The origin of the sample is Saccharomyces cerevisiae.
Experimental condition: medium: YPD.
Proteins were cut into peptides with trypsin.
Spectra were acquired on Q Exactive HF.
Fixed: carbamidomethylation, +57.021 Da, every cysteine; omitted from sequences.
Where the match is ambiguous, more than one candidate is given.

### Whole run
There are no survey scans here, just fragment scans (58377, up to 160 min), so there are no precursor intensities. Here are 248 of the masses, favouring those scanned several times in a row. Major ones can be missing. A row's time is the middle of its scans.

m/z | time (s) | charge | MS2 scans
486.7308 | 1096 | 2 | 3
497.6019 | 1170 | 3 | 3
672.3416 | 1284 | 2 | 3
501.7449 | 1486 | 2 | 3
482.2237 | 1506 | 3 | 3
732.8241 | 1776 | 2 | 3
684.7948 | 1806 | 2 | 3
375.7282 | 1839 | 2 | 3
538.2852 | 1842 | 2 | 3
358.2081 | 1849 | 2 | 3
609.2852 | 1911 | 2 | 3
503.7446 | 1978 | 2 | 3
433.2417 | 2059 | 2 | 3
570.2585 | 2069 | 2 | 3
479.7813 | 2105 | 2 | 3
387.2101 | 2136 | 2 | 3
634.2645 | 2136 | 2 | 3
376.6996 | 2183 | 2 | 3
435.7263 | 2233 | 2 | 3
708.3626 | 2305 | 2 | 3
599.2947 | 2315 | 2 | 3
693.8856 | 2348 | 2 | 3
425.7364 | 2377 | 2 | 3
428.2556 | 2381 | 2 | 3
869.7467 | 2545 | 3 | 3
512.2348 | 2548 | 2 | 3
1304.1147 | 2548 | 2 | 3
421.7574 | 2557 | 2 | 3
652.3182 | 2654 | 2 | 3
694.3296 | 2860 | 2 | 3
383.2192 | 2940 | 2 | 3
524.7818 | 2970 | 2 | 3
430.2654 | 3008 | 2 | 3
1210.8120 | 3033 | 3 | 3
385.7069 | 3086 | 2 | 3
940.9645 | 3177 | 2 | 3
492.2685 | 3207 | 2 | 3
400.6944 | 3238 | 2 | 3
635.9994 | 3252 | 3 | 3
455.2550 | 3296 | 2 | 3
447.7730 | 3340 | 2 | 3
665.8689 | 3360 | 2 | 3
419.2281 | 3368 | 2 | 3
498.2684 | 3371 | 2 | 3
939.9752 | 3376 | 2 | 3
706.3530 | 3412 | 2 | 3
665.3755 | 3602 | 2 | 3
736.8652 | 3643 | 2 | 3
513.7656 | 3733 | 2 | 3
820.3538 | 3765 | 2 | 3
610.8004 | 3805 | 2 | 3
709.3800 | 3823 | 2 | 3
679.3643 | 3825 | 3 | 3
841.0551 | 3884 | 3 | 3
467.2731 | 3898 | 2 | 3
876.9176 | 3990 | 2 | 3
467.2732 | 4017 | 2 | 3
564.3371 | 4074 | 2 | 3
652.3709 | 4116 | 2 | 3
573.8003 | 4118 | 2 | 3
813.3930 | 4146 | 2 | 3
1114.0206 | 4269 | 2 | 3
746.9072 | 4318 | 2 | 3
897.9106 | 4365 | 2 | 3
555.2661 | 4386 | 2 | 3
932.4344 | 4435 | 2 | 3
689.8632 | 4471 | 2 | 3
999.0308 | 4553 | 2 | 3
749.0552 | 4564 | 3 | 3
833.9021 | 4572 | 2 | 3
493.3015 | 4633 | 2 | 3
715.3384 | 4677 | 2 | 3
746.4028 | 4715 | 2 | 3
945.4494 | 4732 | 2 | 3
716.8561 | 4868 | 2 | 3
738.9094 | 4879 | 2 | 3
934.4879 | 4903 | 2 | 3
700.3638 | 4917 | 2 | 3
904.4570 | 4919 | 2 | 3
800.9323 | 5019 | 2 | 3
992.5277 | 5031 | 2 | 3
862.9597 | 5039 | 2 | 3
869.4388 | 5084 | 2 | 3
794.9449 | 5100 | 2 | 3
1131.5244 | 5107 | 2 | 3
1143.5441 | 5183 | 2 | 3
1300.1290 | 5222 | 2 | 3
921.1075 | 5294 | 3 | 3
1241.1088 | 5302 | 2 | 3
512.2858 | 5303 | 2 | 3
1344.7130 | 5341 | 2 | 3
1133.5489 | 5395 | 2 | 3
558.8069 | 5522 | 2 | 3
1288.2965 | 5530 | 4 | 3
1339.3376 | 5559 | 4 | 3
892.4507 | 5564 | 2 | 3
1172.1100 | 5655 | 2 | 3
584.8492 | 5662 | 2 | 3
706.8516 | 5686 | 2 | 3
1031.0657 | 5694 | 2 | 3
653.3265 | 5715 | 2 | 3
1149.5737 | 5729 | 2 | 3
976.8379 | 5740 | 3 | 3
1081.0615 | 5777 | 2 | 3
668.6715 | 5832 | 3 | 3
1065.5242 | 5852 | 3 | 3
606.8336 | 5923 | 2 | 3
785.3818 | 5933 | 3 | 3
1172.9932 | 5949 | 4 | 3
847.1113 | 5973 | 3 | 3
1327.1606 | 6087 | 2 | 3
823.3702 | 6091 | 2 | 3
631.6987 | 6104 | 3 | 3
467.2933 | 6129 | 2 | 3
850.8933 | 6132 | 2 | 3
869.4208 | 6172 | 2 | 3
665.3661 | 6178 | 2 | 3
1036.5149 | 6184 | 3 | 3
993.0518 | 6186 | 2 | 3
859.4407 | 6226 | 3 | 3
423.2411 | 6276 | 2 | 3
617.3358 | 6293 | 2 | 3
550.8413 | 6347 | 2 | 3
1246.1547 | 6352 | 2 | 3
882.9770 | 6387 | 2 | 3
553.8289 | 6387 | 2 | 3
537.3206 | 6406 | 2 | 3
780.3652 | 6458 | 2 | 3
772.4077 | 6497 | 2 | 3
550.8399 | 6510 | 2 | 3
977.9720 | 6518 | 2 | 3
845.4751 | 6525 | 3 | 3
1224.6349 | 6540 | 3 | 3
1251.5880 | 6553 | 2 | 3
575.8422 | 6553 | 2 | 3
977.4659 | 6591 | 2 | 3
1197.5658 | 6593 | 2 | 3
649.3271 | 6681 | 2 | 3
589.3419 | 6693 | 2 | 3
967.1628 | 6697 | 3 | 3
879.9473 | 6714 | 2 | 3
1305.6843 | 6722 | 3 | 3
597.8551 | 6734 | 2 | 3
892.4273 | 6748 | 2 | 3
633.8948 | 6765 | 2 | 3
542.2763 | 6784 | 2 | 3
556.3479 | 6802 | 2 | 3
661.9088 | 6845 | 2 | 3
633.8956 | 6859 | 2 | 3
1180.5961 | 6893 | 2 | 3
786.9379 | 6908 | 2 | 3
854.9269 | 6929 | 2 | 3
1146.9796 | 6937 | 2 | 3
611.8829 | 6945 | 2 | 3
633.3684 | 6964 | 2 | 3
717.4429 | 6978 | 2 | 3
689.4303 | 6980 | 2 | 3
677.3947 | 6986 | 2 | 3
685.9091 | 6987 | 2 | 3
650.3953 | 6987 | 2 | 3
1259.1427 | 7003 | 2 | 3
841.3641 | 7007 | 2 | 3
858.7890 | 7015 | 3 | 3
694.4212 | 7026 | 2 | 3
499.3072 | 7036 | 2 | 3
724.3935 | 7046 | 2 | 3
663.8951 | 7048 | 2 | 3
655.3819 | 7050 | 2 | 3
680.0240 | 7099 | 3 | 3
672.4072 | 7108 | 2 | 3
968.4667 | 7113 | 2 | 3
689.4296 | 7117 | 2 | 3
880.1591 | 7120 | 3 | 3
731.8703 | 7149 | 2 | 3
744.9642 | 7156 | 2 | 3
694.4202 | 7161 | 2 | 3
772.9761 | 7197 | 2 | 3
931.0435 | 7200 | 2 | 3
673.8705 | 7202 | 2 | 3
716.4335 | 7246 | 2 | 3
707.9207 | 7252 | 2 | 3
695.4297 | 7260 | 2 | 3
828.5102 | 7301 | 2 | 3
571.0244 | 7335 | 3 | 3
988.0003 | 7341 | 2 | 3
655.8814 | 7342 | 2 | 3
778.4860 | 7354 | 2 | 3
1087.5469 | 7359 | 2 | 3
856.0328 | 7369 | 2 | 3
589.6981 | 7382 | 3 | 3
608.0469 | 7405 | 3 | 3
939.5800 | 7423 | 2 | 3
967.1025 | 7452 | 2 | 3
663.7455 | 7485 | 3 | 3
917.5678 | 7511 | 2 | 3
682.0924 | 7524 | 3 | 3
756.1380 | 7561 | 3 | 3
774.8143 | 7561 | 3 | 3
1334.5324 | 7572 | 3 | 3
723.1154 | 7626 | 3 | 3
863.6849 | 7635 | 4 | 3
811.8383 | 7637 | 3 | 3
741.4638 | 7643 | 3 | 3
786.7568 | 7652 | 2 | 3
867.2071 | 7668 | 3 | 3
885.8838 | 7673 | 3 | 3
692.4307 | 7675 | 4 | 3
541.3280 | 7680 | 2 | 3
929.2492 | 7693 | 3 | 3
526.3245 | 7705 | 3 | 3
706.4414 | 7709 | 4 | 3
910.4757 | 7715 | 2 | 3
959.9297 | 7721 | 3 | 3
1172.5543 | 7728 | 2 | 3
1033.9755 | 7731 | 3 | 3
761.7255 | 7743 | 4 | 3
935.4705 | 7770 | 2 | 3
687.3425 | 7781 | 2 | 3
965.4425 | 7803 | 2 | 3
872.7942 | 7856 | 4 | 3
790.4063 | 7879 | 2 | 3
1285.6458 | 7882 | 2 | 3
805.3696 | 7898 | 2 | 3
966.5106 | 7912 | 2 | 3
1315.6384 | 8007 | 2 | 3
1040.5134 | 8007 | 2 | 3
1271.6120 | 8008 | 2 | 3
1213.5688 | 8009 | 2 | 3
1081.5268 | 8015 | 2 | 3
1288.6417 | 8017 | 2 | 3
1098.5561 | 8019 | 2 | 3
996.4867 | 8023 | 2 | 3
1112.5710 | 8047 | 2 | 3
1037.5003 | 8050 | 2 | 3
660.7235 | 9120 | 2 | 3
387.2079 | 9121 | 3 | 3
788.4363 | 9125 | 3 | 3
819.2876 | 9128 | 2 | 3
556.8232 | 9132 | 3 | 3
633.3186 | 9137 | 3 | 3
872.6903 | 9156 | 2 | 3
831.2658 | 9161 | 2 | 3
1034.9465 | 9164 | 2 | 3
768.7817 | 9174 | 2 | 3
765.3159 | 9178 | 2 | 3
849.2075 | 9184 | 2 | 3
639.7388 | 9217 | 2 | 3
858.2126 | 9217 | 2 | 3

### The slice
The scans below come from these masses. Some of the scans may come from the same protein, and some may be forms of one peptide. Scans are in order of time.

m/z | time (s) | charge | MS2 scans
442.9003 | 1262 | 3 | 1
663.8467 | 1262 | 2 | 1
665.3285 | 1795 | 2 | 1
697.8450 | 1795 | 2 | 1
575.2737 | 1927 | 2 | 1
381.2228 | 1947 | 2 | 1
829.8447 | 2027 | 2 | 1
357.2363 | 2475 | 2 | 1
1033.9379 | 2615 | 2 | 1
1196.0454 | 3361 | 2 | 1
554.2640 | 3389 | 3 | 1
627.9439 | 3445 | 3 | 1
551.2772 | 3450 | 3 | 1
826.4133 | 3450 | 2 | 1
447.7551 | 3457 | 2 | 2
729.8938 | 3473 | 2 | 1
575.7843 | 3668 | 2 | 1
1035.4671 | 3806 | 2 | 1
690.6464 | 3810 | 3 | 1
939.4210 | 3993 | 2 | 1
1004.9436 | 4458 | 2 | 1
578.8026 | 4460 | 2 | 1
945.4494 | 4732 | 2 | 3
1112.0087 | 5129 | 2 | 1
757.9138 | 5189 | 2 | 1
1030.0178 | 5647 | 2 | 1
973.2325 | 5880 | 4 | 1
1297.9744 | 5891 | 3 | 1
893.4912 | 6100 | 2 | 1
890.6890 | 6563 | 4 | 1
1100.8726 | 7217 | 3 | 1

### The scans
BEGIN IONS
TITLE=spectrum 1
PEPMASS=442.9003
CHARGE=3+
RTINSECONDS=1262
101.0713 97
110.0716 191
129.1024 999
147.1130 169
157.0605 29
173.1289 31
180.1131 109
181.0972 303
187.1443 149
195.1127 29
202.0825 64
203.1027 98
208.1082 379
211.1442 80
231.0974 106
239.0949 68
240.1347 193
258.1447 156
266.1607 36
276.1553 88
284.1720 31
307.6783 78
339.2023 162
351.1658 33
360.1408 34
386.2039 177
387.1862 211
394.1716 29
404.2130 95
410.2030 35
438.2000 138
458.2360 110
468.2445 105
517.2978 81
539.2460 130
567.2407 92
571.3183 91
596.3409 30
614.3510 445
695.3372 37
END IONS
Fragment matches:
y1 +K	147.1130
y2 +E	276.1553
y3 +Q	404.2130
y4 +I	517.2978
y5 +P	614.3510
y5++	307.6783
y1-H2O	129.1024
y2-H2O	258.1447
y3-H2O	386.2039
y3-NH3	387.1862
y5-H2O	596.3409
b2-H2O	208.1082
b4-H2O	438.2000
b5-H2O	567.2407
b6-H2O	695.3372
a1	101.0713
int TE-CO	203.1027
int PI	211.1442
int TE	231.0974
int PIQ	339.2023
int TEE	360.1408
int PIQE	468.2445
Plausible peptides:
#1 QPTEEKPIQEK, 99%
Protein: Ribosome biogenesis protein 15 (NOP15, P53927)

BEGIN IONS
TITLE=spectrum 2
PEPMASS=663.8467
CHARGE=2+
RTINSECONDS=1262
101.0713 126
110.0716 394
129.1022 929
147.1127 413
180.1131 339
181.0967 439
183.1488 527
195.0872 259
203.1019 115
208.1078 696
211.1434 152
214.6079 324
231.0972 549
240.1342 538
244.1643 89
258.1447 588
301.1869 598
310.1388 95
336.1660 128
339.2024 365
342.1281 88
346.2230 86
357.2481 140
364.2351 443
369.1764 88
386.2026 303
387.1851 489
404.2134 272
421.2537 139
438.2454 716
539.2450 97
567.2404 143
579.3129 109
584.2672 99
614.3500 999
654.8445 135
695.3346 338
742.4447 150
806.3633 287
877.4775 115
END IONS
The same neutral mass as scan 1, in a different charge state and at about the same time. Recurring here: that scan's y1, y3 and y5.
Fragment matches:
y1 +K	147.1127
y3 +QE	404.2134
y5 +PI	614.3500
y6 +K	742.4447
y1-H2O	129.1022
y2-H2O	258.1447
y3-H2O	386.2026
y3-NH3	387.1851
b2-H2O	208.1078
b3-NH3	310.1388
b5-H2O	567.2404
b6-H2O	695.3346
a1	101.0713
p-H2O++	654.8445
int PIQ	339.2024
Plausible peptides:
#1 QPTEEKPIQEK, 90%
Protein: Ribosome biogenesis protein 15 (NOP15, P53927)

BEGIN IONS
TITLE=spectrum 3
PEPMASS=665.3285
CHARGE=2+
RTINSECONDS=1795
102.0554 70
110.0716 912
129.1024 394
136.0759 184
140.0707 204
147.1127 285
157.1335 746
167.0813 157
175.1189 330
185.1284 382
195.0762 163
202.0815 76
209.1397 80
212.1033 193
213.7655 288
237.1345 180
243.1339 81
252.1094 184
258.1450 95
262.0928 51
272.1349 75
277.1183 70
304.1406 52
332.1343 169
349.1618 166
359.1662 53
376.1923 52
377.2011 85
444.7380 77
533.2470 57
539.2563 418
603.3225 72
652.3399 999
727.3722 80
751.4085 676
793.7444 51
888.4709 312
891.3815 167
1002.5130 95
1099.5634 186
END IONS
Fragment matches:
y1 +R	175.1189
y3 +SN	376.1923
y4 +Y	539.2563
y5 +L	652.3399
y6 +V	751.4085
y7 +H	888.4709
y7++	444.7380
y8 +N	1002.5130
y9 +P	1099.5634
y2-NH3	272.1349
y3-NH3	359.1662
a1	102.0554
int SN	202.0815
int HV-CO	209.1397
int PN	212.1033
int HV	237.1345
int NH	252.1094
int PNH	349.1618
immonium H	110.0716
immonium Y	136.0759
Plausible peptides:
#1 ETPNHVLYSNR, 99%
Protein: Heat shock protein STI1 (STI1, P15705)

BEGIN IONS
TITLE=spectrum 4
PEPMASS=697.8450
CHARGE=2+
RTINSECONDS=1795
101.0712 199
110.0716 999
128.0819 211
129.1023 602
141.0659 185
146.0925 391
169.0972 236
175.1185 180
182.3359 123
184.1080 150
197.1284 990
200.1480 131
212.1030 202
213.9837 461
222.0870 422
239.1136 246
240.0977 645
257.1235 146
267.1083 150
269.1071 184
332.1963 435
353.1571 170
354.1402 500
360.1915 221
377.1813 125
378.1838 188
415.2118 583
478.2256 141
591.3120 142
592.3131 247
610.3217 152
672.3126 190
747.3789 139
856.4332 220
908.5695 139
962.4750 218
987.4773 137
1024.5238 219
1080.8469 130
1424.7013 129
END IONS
Fragment matches:
y3 +HMK	415.2118
y5 +QE	672.3126
y7 +AL	856.4332
y9 +PA	1024.5238
b2 +QQ	257.1235
y1-H2O	129.1023
b2-H2O	239.1136
b2-NH3	240.0977
b3-H2O	353.1571
b3-NH3	354.1402
b9-H2O	962.4750
a1	101.0712
int PAALQE	610.3217
immonium H	110.0716
Plausible peptides:
#1 QQNPAALQEHMK, 90%
Protein: Heat shock protein STI1 (STI1, P15705)

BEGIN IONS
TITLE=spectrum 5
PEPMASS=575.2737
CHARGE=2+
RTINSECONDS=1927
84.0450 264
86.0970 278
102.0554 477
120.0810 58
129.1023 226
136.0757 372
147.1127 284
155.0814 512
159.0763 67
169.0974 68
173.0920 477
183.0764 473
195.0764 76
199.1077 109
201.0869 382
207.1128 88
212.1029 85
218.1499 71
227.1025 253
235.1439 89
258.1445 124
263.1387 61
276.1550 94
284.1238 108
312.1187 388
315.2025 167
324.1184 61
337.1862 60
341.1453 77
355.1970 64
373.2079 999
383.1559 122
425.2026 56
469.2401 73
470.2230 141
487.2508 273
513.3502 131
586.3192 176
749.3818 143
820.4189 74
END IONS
Fragment matches:
y1 +K	147.1127
y2 +E	276.1550
y3 +P	373.2079
y4 +N	487.2508
y5 +V	586.3192
y6 +Y	749.3818
y7 +A	820.4189
b2 +EA	201.0869
y1-H2O	129.1023
y2-H2O	258.1445
y3-H2O	355.1970
y4-H2O	469.2401
y4-NH3	470.2230
b2-H2O	183.0764
b3-H2O	312.1187
b4-H2O	383.1559
a1	102.0554
a2	173.0920
int PE-CO	199.1077
int NP	212.1029
int PE	227.1025
int YV-CO	235.1439
int YV	263.1387
int NPE	341.1453
immonium E-H2O	84.0450
immonium Y	136.0757
Plausible peptides:
#1 EAEAYVNPEK, 99%
Protein: Heat shock protein STI1 (STI1, P15705)

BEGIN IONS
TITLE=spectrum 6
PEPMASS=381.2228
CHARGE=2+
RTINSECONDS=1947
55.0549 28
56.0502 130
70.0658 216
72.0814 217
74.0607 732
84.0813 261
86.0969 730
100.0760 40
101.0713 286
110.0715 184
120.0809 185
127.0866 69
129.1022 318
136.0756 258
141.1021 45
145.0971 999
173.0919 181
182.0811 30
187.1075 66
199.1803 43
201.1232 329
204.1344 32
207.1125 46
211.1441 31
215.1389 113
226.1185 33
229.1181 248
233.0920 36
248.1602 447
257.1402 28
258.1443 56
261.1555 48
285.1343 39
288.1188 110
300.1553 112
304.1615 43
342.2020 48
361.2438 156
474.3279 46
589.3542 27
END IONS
Fragment matches:
y2 +TK	248.1602
y3 +L	361.2438
y4 +I	474.3279
y5 +D	589.3542
b2 +TA	173.0919
b3 +D	288.1188
y1-H2O	129.1022
a1	74.0607
a2	145.0971
int DI-CO	201.1232
int LT	215.1389
int DI	229.1181
int ADI	300.1553
int DIL	342.2020
immonium K-NH3	84.0813
immonium L/I	86.0969
Plausible peptides:
#1 TADILTK, 95%
Protein: Heat shock protein STI1 (STI1, P15705)

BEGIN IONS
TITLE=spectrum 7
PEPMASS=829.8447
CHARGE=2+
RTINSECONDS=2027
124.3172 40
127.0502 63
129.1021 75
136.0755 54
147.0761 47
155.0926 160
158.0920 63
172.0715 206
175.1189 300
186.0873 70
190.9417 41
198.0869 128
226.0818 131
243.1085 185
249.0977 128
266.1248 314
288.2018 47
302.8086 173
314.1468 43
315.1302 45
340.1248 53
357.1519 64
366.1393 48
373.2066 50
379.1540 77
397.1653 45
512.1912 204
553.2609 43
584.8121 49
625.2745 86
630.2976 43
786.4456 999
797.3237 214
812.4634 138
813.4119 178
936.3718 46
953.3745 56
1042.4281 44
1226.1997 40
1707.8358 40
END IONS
Fragment matches:
y2 +GA	147.0761
b2 +HQ	266.1248
b3 +M	397.1653
b4 +D	512.1912
b5 +L	625.2745
b7 +GD	797.3237
b10 +SSA	1042.4281
y3-H2O	243.1085
y4-H2O	314.1468
y4-NH3	315.1302
b2-NH3	249.0977
b3-H2O	379.1540
b9-H2O	953.3745
int ANGN	357.1519
Plausible peptides:
#1 HQMDLGDSSANGNANGA, 90%
Protein: GTP-binding protein YPT31/YPT8 (YPT31, P38555)

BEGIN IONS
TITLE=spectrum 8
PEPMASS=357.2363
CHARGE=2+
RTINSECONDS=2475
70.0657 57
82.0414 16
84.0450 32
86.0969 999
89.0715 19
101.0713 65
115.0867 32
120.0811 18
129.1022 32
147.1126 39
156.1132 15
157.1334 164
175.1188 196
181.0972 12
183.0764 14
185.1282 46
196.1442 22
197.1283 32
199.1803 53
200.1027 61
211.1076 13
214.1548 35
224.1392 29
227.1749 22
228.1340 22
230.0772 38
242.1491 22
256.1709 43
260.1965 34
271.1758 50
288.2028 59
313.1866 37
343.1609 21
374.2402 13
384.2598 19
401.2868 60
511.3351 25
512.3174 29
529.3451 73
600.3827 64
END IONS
Fragment matches:
y1 +R	175.1188
y2 +I	288.2028
y3 +I	401.2868
y5 +AG	529.3451
y6 +A	600.3827
b2 +IA	185.1282
b4 +AG	313.1866
y2-NH3	271.1758
y3-NH3	384.2598
y5-NH3	512.3174
a2	157.1334
int II-CO	199.1803
int AAG	200.1027
int II	227.1749
int AGI	242.1491
immonium L/I	86.0969
Plausible peptides:
#1 IAAGIIR, 98%
Protein: Heat shock protein STI1 (STI1, P15705)

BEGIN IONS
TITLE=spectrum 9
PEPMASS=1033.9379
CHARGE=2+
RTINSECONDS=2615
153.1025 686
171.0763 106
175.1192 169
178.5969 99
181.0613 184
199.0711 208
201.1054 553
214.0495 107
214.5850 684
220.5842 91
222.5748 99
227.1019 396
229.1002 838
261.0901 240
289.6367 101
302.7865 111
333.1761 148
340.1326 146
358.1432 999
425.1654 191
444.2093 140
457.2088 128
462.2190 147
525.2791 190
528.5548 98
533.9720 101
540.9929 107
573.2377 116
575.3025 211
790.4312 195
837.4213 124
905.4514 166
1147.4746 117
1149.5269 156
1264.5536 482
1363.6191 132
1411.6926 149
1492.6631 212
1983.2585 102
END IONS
Fragment matches:
y3 +ADK	333.1761
y4 +E	462.2190
y5 +I	575.3025
y7 +SK	790.4312
y8 +D	905.4514
y10 +ED	1149.5269
y11 +D	1264.5536
y12 +V	1363.6191
y13 +E	1492.6631
y4-H2O	444.2093
b2-H2O	199.0711
b4-H2O	425.1654
int EPM-H2O	340.1326
int EPM	358.1432
int PMEV	457.2088
Plausible peptides:
#1 ESEPMEVDEDDSKIEADK selected as M+1, 99%
Protein: Heat shock protein STI1 (STI1, P15705)

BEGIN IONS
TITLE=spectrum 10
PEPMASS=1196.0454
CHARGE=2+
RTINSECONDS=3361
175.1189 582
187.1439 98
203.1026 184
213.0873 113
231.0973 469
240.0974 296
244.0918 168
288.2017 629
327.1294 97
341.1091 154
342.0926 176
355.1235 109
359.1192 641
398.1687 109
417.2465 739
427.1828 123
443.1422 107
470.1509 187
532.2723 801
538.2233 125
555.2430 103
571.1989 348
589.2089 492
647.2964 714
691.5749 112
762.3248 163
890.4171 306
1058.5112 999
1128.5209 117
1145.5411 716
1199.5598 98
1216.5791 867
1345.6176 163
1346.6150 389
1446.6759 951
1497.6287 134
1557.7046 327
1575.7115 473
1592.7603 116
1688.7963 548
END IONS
Fragment matches:
y1 +R	175.1189
y2 +I	288.2017
y3 +E	417.2465
y4 +D	532.2723
y5 +D	647.2964
y6 +D	762.3248
y7 +K	890.4171
y9 +PA	1058.5112
y10 +S	1145.5411
y11 +A	1216.5791
y12 +E	1345.6176
y13 +T	1446.6759
y14 +E	1575.7115
y15 +L	1688.7963
b2 +TE	231.0973
b5 +QDD	589.2089
y10-NH3	1128.5209
y11-NH3	1199.5598
y14-H2O	1557.7046
b2-H2O	213.0873
b5-H2O	571.1989
a2	203.1026
int QD	244.0918
int QDD	359.1192
y12 iso1	1346.6150
Plausible peptides:
#1 TEQDDILETEASPAKDDDEIR selected as M+1, 99%
Protein: Clathrin light chain (CLC1, P17891)

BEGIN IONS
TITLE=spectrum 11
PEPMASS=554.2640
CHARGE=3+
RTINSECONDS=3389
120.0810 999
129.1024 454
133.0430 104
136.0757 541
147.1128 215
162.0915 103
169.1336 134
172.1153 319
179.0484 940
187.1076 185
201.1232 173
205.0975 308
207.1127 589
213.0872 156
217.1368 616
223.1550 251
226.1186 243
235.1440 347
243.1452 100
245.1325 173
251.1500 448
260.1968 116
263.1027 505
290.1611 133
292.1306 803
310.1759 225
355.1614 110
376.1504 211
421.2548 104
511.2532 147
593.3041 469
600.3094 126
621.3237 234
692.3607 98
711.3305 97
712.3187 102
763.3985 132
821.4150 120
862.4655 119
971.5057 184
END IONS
Fragment matches:
y1 +K	147.1128
y2 +Y	310.1759
y4 +SN	511.2532
y6 +AE	711.3305
b2 +HL	251.1500
b4 +GL	421.2548
b6 +GD	593.3041
b8 +LD	821.4150
y1-H2O	129.1024
b3-H2O	290.1611
a2	223.1550
immonium Y	136.0757
Plausible peptides:
#1 HLGLGDLDEAESNYK, 99%
Protein: Heat shock protein STI1 (STI1, P15705)

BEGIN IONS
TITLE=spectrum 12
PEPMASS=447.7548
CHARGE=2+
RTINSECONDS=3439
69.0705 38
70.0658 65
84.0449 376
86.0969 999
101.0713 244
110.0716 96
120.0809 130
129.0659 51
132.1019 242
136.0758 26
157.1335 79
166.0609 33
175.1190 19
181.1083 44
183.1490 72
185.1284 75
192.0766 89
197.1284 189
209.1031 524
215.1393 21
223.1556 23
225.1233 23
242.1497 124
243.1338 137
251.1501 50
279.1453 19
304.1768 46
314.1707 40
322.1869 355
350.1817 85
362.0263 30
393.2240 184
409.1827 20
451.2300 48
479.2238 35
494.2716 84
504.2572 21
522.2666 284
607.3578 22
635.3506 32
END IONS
Fragment matches:
y1 +L	132.1019
b2 +AH	209.1031
b3 +L	322.1869
b4 +A	393.2240
b5 +E	522.2666
b6 +I	635.3506
y2-H2O	242.1497
y2-NH3	243.1338
b3-H2O	304.1768
b5-H2O	504.2572
a2	181.1083
a5	494.2716
a6	607.3578
int LA-CO	157.1335
int LA	185.1284
int HL-CO	223.1556
int HL	251.1501
int LAE	314.1707
int HLAE	451.2300
immonium E-H2O	84.0449
immonium L/I	86.0969
immonium Q	101.0713
immonium H	110.0716
Plausible peptides:
#1 AHLAEIQL, 99%
Protein: Large ribosomal subunit protein uL3 (RPL3, P14126)

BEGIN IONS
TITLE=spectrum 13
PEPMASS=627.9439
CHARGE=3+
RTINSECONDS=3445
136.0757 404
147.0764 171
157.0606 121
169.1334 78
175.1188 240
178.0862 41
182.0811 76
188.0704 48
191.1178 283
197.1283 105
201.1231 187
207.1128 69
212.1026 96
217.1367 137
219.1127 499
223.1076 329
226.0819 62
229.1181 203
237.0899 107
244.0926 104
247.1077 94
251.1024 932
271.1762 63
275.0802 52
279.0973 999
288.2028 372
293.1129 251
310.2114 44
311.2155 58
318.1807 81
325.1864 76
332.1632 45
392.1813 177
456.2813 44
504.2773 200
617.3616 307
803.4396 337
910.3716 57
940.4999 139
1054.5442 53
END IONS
Fragment matches:
y1 +R	175.1188
y2 +L	288.2028
y4 +SE	504.2773
y5 +L	617.3616
y6 +W	803.4396
y7 +H	940.4999
y8 +N	1054.5442
y2-NH3	271.1762
b2-H2O	157.0606
b3-H2O	244.0926
a2	147.0764
immonium Y	136.0757
Plausible peptides:
#1 SSSYENCNHWLSELR, 99%
Protein: GTP-binding protein YPT31/YPT8 (YPT31, P38555)

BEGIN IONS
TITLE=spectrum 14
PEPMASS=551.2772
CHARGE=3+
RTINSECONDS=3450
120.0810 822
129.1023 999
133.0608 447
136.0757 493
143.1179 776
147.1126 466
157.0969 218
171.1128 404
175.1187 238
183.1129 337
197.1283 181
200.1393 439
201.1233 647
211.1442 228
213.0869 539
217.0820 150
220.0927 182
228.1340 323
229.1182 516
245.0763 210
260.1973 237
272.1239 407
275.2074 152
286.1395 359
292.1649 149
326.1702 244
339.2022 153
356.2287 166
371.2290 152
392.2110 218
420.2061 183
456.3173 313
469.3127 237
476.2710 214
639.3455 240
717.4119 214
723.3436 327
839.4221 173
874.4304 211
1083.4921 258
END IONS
Fragment matches:
y1 +K	147.1126
y2 +K	275.2074
y5 +SNY	639.3455
y7 +AE	839.4221
y9 +DE	1083.4921
b2 +LG	171.1128
y1-H2O	129.1023
a2	143.1179
int GLG	228.1340
int LGD	286.1395
immonium Y	136.0757
Plausible peptides:
#1 LGLGDLDEAESNYKK, 90%
Protein: Heat shock protein STI1 (STI1, P15705)

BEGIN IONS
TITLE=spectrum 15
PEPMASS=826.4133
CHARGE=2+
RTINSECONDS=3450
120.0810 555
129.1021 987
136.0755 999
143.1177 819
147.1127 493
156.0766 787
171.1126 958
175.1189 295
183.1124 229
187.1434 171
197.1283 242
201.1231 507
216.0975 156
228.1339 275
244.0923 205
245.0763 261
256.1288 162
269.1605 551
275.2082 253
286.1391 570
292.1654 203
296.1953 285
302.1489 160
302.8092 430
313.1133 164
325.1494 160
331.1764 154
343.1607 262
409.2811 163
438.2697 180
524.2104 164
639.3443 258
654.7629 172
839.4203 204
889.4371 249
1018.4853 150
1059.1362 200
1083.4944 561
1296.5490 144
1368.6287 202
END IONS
The same neutral mass as scan 14, at another charge and at about the same time. Shared peaks include that scan's b2, y1, y2, y5, y7 and y9.
Fragment matches:
y1 +K	147.1127
y2 +K	275.2082
y3 +Y	438.2697
y5 +SN	639.3443
y7 +AE	839.4203
y9 +DE	1083.4944
y12 +GDL	1368.6287
b2 +LG	171.1126
y1-H2O	129.1021
a2	143.1177
int GLG	228.1339
int LGD	286.1391
int GLGD	343.1607
immonium Y	136.0755
Plausible peptides:
#1 LGLGDLDEAESNYKK, 99%
Protein: Heat shock protein STI1 (STI1, P15705)

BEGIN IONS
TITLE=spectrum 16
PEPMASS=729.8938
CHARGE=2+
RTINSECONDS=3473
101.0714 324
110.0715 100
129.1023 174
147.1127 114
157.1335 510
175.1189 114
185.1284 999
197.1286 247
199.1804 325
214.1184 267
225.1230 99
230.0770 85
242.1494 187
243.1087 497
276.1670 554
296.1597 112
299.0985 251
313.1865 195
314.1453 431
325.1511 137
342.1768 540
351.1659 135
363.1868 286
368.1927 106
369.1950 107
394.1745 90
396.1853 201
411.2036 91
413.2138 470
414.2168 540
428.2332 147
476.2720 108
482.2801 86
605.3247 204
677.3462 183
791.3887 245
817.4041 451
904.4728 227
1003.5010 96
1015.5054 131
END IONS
Fragment matches:
y1 +K	147.1127
y3 +SE	363.1868
y4 +I	476.2720
y7 +GGS	677.3462
y8 +N	791.3887
y9 +L	904.4728
b2 +LA	185.1284
y1-H2O	129.1023
y10-NH3	1015.5054
b3-H2O	296.1597
a2	157.1335
int LNGG	342.1768
int QLNG	413.2138
immonium Q	101.0714
Plausible peptides:
#1 LAEIQLNGGSISEK, 99%
Protein: Large ribosomal subunit protein uL3 (RPL3, P14126)

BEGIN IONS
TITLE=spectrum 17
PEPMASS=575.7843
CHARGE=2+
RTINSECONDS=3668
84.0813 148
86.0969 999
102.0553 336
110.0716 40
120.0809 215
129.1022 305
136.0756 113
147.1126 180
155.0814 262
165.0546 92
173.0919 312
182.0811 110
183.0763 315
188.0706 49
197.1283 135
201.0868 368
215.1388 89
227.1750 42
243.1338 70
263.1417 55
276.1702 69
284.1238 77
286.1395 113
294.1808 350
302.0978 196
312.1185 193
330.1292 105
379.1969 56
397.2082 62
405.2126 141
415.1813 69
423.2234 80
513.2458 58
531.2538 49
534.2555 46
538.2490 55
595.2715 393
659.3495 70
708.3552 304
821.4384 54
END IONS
Fragment matches:
y1 +K	147.1126
y2 +F	294.1808
y3 +E	423.2234
y4 +D	538.2490
y5 +G	595.2715
y6 +L	708.3552
y7 +I	821.4384
b2 +EA	201.0868
b3 +E	330.1292
y1-H2O	129.1022
y2-H2O	276.1702
y3-H2O	405.2126
b2-H2O	183.0763
b3-H2O	312.1185
a1	102.0553
a2	173.0919
int EI-CO	215.1388
int IL	227.1750
int EI	243.1338
int LGD	286.1395
int GDE	302.0978
int LGDE	415.1813
immonium K-NH3	84.0813
immonium L/I	86.0969
immonium F	120.0809
Plausible peptides:
#1 EAEILGDEFK, 99%
Protein: Clathrin light chain (CLC1, P17891)

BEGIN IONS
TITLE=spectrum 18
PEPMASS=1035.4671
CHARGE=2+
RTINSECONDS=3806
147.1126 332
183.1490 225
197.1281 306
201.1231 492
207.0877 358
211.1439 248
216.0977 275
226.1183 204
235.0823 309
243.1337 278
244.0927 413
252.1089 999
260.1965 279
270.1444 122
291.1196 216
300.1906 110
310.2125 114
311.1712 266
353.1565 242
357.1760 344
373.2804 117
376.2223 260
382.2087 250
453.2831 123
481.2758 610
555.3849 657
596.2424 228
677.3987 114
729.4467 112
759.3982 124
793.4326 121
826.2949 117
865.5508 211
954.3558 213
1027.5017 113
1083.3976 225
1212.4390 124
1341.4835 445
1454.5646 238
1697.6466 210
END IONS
Fragment matches:
y1 +K	147.1126
y2 +L	260.1965
y3 +I	373.2804
y6 +IQD	729.4467
b2 +HN	252.1089
b3 +T	353.1565
b6 +AGD	596.2424
b8 +DD	826.2949
b9 +Q	954.3558
b10 +E	1083.3976
b11 +E	1212.4390
b12 +E	1341.4835
b13 +I	1454.5646
b15 +QD	1697.6466
b2-NH3	235.0823
int AGD	244.0927
int IQD	357.1760
Plausible peptides:
#1 HNTAGDDDQEEEIQDILK, 99%
Protein: t-SNARE affecting a late Golgi compartment protein 1 (TLG1, Q03322)

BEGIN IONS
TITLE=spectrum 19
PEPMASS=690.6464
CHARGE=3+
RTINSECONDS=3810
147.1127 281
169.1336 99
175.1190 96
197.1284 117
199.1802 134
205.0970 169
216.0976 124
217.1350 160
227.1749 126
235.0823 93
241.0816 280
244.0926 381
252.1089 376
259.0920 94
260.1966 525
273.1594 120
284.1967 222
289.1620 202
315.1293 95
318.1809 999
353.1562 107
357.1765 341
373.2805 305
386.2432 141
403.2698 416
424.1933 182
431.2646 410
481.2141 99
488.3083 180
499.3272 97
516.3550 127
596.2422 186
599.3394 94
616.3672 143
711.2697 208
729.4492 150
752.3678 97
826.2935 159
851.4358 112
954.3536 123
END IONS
The same neutral mass as scan 18, at another charge and at about the same time. The peaks in common include scan 18's b3, b6, b8, b9, y1, y2, y3 and y6.
Fragment matches:
y1 +K	147.1127
y2 +L	260.1966
y3 +I	373.2805
y4 +D	488.3083
y5 +Q	616.3672
y6 +I	729.4492
b2 +HN	252.1089
b3 +T	353.1562
b4 +A	424.1933
b5 +G	481.2141
b6 +D	596.2422
b7 +D	711.2697
b8 +D	826.2935
b9 +Q	954.3536
y5-NH3	599.3394
b2-NH3	235.0823
int AGD	244.0926
int IQD	357.1765
Plausible peptides:
#1 HNTAGDDDQEEEIQDILK, 99%
Protein: t-SNARE affecting a late Golgi compartment protein 1 (TLG1, Q03322)

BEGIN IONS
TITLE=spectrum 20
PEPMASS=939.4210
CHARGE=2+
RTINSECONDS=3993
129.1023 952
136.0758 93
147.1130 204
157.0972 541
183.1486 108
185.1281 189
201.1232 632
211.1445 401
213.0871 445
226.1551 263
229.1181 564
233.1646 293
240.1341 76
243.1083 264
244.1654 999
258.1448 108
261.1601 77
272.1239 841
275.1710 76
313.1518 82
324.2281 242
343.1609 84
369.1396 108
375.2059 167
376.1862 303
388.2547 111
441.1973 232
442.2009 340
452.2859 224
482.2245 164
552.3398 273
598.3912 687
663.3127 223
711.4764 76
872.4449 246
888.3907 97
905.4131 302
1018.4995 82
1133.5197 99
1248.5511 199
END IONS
Fragment matches:
y1 +K	147.1130
y2 +P	244.1654
y3 +M	375.2059
y6 +SNS	663.3127
y8 +NQ	905.4131
y9 +I	1018.4995
y10 +D	1133.5197
y11 +D	1248.5511
b2 +GV	157.0972
b3 +D	272.1239
y2-H2O	226.1551
y8-NH3	888.3907
b5-NH3	482.2245
a2	129.1023
int DL-CO	201.1232
int DL	229.1181
int NQ	243.1083
int DLN	343.1609
Plausible peptides:
#1 GVDLNMDDINQSNSMPK, 99%
Protein: Heat shock protein STI1 (STI1, P15705)

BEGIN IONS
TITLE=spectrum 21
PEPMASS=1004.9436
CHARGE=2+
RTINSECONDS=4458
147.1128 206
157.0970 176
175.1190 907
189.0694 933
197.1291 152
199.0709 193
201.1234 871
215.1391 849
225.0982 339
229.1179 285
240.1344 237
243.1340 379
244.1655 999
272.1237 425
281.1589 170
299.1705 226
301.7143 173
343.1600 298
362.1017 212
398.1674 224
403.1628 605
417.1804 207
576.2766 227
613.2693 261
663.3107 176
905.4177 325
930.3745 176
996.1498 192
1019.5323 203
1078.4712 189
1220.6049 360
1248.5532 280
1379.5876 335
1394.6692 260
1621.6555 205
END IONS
Compared with scan 20, this peptide measures about 131.05 Da heavier. Shared peaks include scan 20's y1, y2, y6, y8 and y11. Moved by the same mass: scan 20's b3 to 403.1628 (b4 here).
Fragment matches:
y1 +K	147.1128
y2 +P	244.1655
y5 +NSM	576.2766
y6 +S	663.3107
y8 +NQ	905.4177
y11 +DDI	1248.5532
y12 +M	1379.5876
b2 +MG	189.0694
b4 +VD	403.1628
b6-NH3	613.2693
int GVD	272.1237
int DLN	343.1600
int MDD	362.1017
Plausible peptides:
#1 MGVDLNMDDINQSNSMPK, 99%
Protein: Heat shock protein STI1 (STI1, P15705)

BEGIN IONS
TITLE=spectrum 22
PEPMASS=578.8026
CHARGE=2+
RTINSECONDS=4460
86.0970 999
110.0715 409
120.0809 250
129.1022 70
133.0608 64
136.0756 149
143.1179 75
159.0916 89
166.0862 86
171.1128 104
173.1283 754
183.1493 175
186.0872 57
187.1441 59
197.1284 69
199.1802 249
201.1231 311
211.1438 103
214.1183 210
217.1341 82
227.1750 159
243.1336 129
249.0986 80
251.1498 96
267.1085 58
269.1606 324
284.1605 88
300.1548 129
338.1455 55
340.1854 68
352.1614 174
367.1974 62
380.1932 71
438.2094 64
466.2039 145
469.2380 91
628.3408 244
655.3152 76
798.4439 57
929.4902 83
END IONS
Fragment matches:
y2 +HL	269.1606
y4 +AE	469.2380
y5 +W	655.3152
b2 +SL	201.1231
y2-H2O	251.1498
y3-H2O	380.1932
b3-H2O	284.1605
a2	173.1283
int EH-H2O	249.0986
int EH	267.1085
int AEH	338.1455
immonium L/I	86.0970
immonium H	110.0715
immonium W	159.0916
Plausible peptides:
#1 SLTTVWAEHL, 80%
#2 other, 20%
Protein: Large ribosomal subunit protein uL3 (RPL3, P14126), if the peptide is right

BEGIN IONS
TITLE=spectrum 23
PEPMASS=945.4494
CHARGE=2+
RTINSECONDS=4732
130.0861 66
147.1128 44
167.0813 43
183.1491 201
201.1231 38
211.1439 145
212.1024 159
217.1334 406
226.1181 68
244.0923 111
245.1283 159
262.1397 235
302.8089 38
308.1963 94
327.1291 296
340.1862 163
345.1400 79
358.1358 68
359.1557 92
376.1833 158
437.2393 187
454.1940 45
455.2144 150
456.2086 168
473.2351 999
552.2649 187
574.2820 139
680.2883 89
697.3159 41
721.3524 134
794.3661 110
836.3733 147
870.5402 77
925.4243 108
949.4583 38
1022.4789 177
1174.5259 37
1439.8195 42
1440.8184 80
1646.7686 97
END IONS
Fragment matches:
y1 +K	147.1128
y2 +D	262.1397
y3 +N	376.1833
y4 +P	473.2351
y5 +T	574.2820
y6 +F	721.3524
y7 +D	836.3733
y8 +I	949.4583
b2 +FP	245.1283
y1-NH3	130.0861
y3-NH3	359.1557
y4-NH3	456.2086
y10-NH3	1174.5259
a2	217.1334
int PL-CO	183.1491
int PL	211.1439
int PN	212.1024
int DQ	244.0923
int PPL	308.1963
int PND	327.1291
int PLE	340.1862
int DQN	358.1358
int PPLE	437.2393
int PLED	455.2144
int PPLED	552.2649
int PLEDQN	697.3159
Plausible peptides:
#1 FPPLEDQNIDFTPNDK, 99%
Protein: Clathrin light chain (CLC1, P17891)

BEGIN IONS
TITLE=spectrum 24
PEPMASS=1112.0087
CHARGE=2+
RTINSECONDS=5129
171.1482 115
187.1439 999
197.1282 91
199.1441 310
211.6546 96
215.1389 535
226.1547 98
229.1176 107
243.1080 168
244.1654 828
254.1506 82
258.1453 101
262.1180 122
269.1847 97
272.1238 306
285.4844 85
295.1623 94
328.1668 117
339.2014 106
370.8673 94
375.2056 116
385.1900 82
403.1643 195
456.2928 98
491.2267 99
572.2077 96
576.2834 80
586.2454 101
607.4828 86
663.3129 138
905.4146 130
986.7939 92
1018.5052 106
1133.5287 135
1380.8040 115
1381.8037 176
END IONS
Relative to scan 21, the neutral mass is about 214.13 Da heavier. Shared peaks include that scan's y2, y5, y6 and y8.
Fragment matches:
y2 +PK	244.1654
y3 +M	375.2056
y5 +NS	576.2834
y6 +S	663.3129
y8 +NQ	905.4146
y9 +I	1018.5052
y10 +D	1133.5287
b2 +TL	215.1389
y2-H2O	226.1547
b2-H2O	197.1282
b3-H2O	328.1668
b4-H2O	385.1900
a2	187.1439
int DL	229.1176
int NQ	243.1080
int GVD	272.1238
int MGVD	403.1643
Plausible peptides:
#1 TLMGVDLNMDDINQSNSMPK, 90%
Protein: Heat shock protein STI1 (STI1, P15705)

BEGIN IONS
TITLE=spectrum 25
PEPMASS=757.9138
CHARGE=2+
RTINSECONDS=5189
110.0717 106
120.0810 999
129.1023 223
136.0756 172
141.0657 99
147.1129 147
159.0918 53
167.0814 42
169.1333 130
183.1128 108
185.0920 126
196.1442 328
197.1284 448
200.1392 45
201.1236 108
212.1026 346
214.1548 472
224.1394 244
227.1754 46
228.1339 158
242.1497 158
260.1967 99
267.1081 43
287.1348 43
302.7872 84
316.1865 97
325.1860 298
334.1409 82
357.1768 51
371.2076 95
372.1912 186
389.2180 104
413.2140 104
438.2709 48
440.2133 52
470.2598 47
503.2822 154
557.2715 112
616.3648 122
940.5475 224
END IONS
Fragment matches:
y1 +K	147.1129
y2 +L	260.1967
y4 +EN	503.2822
y5 +I	616.3648
y8 +PNL	940.5475
b2 +QL	242.1497
b3 +F	389.2180
y1-H2O	129.1023
b2-H2O	224.1394
b3-H2O	371.2076
b3-NH3	372.1912
b5-H2O	557.2715
a2	214.1548
int NL-CO	200.1392
int PN	212.1026
int LI	227.1754
int NL	228.1339
int PNL	325.1860
int FAD	334.1409
int IEN	357.1768
int PNLI	438.2709
int DPNL	440.2133
int NLIE	470.2598
immonium F	120.0810
Plausible peptides:
#1 QLFADPNLIENLK, 99%
Protein: Heat shock protein STI1 (STI1, P15705)

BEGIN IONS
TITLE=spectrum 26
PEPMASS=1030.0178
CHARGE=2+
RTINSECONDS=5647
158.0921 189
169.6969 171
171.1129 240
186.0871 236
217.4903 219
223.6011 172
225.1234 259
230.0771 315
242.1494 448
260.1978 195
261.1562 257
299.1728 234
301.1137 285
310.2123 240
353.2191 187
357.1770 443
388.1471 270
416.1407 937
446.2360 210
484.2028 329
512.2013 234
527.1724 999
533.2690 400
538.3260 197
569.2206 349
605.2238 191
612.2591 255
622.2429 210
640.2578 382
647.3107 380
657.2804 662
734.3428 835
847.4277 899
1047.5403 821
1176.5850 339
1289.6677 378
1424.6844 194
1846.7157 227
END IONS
Fragment matches:
y2 +NK	261.1562
y4 +NA	446.2360
y5 +S	533.2690
y6 +N	647.3107
y7 +S	734.3428
y8 +L	847.4277
y10 +SL	1047.5403
y11 +E	1176.5850
y12 +L	1289.6677
b2 +LQ	242.1494
b3 +D	357.1770
b6 +DNA	657.2804
b2-NH3	225.1234
b5-NH3	569.2206
b6-NH3	640.2578
int NA-CO	158.0921
int NA	186.0871
int DN	230.0771
int NAL	299.1728
int DNA	301.1137
int DDNA	416.1407
Plausible peptides:
#1 LQDDNALLESLLSNSNANK, 99%
Protein: Ribosome quality control complex subunit 1 (RQC1, Q05468)

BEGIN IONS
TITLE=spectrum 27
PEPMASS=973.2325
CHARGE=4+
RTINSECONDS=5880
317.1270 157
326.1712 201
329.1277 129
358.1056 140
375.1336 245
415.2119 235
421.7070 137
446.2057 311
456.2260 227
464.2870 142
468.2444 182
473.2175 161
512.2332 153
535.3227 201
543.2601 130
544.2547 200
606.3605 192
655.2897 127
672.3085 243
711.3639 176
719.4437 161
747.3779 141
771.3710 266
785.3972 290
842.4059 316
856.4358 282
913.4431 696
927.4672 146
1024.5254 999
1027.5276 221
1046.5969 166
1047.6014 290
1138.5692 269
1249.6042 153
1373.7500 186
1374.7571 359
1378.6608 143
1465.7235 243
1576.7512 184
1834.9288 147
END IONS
Against scan 4, this peptide measures about 2495.23 Da heavier. Shared peaks include that scan's y3, y7 and y9.
Fragment matches:
y3 +HMK	415.2119
y4 +E	544.2547
y6 +LQ	785.3972
y7 +A	856.4358
y8 +A	927.4672
y9 +P	1024.5254
y10 +N	1138.5692
y13 +AQQ	1465.7235
y16 +LQQ	1834.9288
b4	446.2057
b5 +P	543.2601
b6 +E	672.3085
b7 +V	771.3710
b8 +A	842.4059
b8++	421.7070
b9 +A	913.4431
y5-NH3	655.2897
y11-NH3	1249.6042
y14-NH3	1576.7512
int PEV	326.1712
int MQD	375.1336
int PVMQ	456.2260
int PEVAA	468.2444
Plausible peptides:
#1 AMKDPEVAAIMQDPVMQSILQQAQQNPAALQEHMK, 90%
Protein: Heat shock protein STI1 (STI1, P15705)

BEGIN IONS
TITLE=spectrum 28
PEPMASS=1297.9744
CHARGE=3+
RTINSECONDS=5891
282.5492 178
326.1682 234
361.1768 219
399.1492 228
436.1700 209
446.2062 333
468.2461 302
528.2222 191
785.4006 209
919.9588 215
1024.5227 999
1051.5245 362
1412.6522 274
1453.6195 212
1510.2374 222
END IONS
Fragment matches:
y6	785.4006
y9 +PAA	1024.5227
b4	446.2062
int PEV	326.1682
int PEVAA	468.2461
Plausible peptides:
#1 AMKDPEVAAIMQDPVMQSILQQAQQNPAALQEHMK selected as M+2, 55%
#2 other, 45%
Protein: Heat shock protein STI1 (STI1, P15705), if the peptide is right

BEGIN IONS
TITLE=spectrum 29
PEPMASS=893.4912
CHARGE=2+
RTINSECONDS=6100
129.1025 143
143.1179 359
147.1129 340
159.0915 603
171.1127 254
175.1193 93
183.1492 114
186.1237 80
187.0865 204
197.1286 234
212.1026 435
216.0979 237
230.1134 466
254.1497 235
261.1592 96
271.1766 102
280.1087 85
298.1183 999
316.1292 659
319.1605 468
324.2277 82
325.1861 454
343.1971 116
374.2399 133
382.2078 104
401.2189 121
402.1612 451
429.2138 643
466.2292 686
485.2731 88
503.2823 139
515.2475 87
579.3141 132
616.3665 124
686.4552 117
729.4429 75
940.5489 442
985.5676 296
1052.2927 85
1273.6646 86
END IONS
Compared with scan 25, the neutral mass is about 271.15 Da heavier. Recurring here: that scan's y1, y4, y5 and y8.
Fragment matches:
y1 +K	147.1129
y3 +NL	374.2399
y4 +E	503.2823
y5 +I	616.3665
y8 +PNL	940.5489
b2 +GL	171.1127
y1-H2O	129.1025
y4-H2O	485.2731
b3-H2O	254.1497
b4-H2O	382.2078
a2	143.1179
int PNL	325.1861
int LTQ	343.1971
Plausible peptides:
#1 GLTQLFADPNLIENLK, 99%
Protein: Heat shock protein STI1 (STI1, P15705)

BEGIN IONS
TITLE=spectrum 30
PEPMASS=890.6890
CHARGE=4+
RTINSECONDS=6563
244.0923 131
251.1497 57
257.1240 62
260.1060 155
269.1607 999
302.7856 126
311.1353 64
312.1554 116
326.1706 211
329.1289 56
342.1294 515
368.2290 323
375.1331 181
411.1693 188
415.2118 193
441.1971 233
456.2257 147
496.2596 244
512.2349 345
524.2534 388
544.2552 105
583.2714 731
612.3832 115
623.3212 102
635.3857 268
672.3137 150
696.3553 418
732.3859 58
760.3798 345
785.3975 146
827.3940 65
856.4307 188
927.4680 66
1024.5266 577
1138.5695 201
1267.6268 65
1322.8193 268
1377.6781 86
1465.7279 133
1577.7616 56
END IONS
Compared with scan 27, the neutral mass is about 330.17 Da lighter. Shared peaks include scan 27's y3, y4, y6, y7, y8, y9, y10 and y13. Shifted by that mass: scan 27's b6 to 342.1294 (b3 here), b7 to 441.1971 (b4 here), b8 to 512.2349 (b5 here), b9 to 583.2714 (b6 here).
Fragment matches:
y3 +HMK	415.2118
y4 +E	544.2552
y5 +Q	672.3137
y6 +L	785.3975
y7 +A	856.4307
y8 +A	927.4680
y9 +P	1024.5266
y10 +N	1138.5695
y13 +AQQ	1465.7279
b3 +DPE	342.1294
b4 +V	441.1971
b5 +A	512.2349
b6 +A	583.2714
b7 +I	696.3553
b8 +M	827.3940
int QD	244.0923
int QQ	257.1240
int MQ	260.1060
int DPV	312.1554
int PEV	326.1706
int MQD	375.1331
int PVMQ	456.2257
Plausible peptides:
#1 DPEVAAIMQDPVMQSILQQAQQNPAALQEHMK, 90%
Protein: Heat shock protein STI1 (STI1, P15705)

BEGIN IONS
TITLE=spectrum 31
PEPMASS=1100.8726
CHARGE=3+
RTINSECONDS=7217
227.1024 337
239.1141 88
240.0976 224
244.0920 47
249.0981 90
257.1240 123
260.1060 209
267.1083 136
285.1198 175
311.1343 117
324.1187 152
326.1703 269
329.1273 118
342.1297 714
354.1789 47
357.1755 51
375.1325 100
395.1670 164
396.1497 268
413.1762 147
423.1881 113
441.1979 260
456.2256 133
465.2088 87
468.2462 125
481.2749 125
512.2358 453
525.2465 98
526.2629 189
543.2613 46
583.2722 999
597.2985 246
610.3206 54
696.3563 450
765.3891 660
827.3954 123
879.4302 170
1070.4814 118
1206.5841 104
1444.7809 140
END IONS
Against scan 30, this peptide measures about 259.13 Da lighter. Recurring here: scan 30's b3, b4, b5, b6, b7 and b8. Moved by the same mass: scan 30's y4 to 285.1198 (y2 here), y5 to 413.1762 (y3 here), y6 to 526.2629 (y4 here), y7 to 597.2985 (y5 here), y9 to 765.3891 (y7 here).
Fragment matches:
y2 +EH	285.1198
y3 +Q	413.1762
y4 +L	526.2629
y5 +A	597.2985
y7 +PA	765.3891
y8 +N	879.4302
y11 +AQQ	1206.5841
b3 +DPE	342.1297
b4 +V	441.1979
b5 +A	512.2358
b6 +A	583.2722
b7 +I	696.3563
b8 +M	827.3954
b10 +QD	1070.4814
y2-H2O	267.1083
y3-H2O	395.1670
y3-NH3	396.1497
b3-H2O	324.1187
b4-H2O	423.1881
int PE	227.1024
int QD	244.0920
int QQ	257.1240
int MQ	260.1060
int PEV	326.1703
int NPAA	354.1789
int MQD	375.1325
int PVMQ	456.2256
int PEVAA	468.2462
int PAALQ	481.2749
int PVMQS	543.2613
int PAALQE	610.3206
Plausible peptides:
#1 DPEVAAIMQDPVMQSILQQAQQNPAALQEH, 90%
Protein: Heat shock protein STI1 (STI1, P15705)

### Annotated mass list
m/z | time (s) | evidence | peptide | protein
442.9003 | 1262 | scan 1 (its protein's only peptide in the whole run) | QPTEEKPIQEK | NOP15 (rests on one peptide)
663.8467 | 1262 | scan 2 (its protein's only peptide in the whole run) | QPTEEKPIQEK | NOP15 (rests on one peptide)
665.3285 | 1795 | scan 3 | ETPNHVLYSNR | STI1
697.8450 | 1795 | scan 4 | QQNPAALQEHMK | STI1
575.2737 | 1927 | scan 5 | EAEAYVNPEK | STI1
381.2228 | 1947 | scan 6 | TADILTK | STI1
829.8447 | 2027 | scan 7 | HQMDLGDSSANGNANGA | YPT31
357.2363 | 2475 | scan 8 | IAAGIIR | STI1
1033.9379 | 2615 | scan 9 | ESEPMEVDEDDSKIEADK selected as M+1 | STI1
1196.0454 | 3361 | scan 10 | TEQDDILETEASPAKDDDEIR selected as M+1 | CLC1
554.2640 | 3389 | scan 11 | HLGLGDLDEAESNYK | STI1
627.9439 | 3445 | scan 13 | SSSYENCNHWLSELR | YPT31
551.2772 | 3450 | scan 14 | LGLGDLDEAESNYKK | STI1
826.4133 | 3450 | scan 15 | LGLGDLDEAESNYKK | STI1
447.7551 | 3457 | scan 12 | AHLAEIQL | RPL3
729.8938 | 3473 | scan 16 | LAEIQLNGGSISEK | RPL3
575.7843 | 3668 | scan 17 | EAEILGDEFK | CLC1
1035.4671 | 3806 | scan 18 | HNTAGDDDQEEEIQDILK | TLG1
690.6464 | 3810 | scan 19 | HNTAGDDDQEEEIQDILK | TLG1
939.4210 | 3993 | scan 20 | GVDLNMDDINQSNSMPK | STI1
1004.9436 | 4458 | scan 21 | MGVDLNMDDINQSNSMPK | STI1
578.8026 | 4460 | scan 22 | SLTTVWAEHL (uncertain) | RPL3, if the peptide is right
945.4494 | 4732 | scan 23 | FPPLEDQNIDFTPNDK | CLC1
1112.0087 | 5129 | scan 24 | TLMGVDLNMDDINQSNSMPK | STI1
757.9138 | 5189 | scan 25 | QLFADPNLIENLK | STI1
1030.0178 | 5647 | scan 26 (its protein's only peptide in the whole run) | LQDDNALLESLLSNSNANK | RQC1 (rests on one peptide)
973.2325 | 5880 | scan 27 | AMKDPEVAAIMQDPVMQSILQQAQQNPAALQEHMK | STI1
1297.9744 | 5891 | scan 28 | AMKDPEVAAIMQDPVMQSILQQAQQNPAALQEHMK selected as M+2 (uncertain) | STI1, if the peptide is right
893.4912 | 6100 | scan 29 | GLTQLFADPNLIENLK | STI1
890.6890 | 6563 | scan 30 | DPEVAAIMQDPVMQSILQQAQQNPAALQEHMK | STI1
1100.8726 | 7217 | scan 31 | DPEVAAIMQDPVMQSILQQAQQNPAALQEH | STI1

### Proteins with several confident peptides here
- Scans 3, 4, 5, 6, 8, 9, 11, 14, 15, 20, 21, 24, 25, 27, 29, 30 and 31: 16 peptides of Heat shock protein STI1 (STI1, P15705). These scans cover residues 36-46, 84-99, 131-146, 190-209, 247-264, 368-374, 386-395, 534-568 and 580-586 of its 589 residues. Scan 28 may belong here too.
- Scans 7 and 13: 2 peptides of GTP-binding protein YPT31/YPT8 (YPT31, P38555). These scans cover residues 98-112 and 181-197 of its 223 residues.
- Scans 10, 17 and 23: 3 peptides of Clathrin light chain (CLC1, P17891). These scans cover residues 5-20 and 31-61 of its 233 residues.
- Scans 12 and 16: 2 peptides of Large ribosomal subunit protein uL3 (RPL3, P14126). These scans cover residues 176-191 of its 387 residues. Scan 22 may belong here too.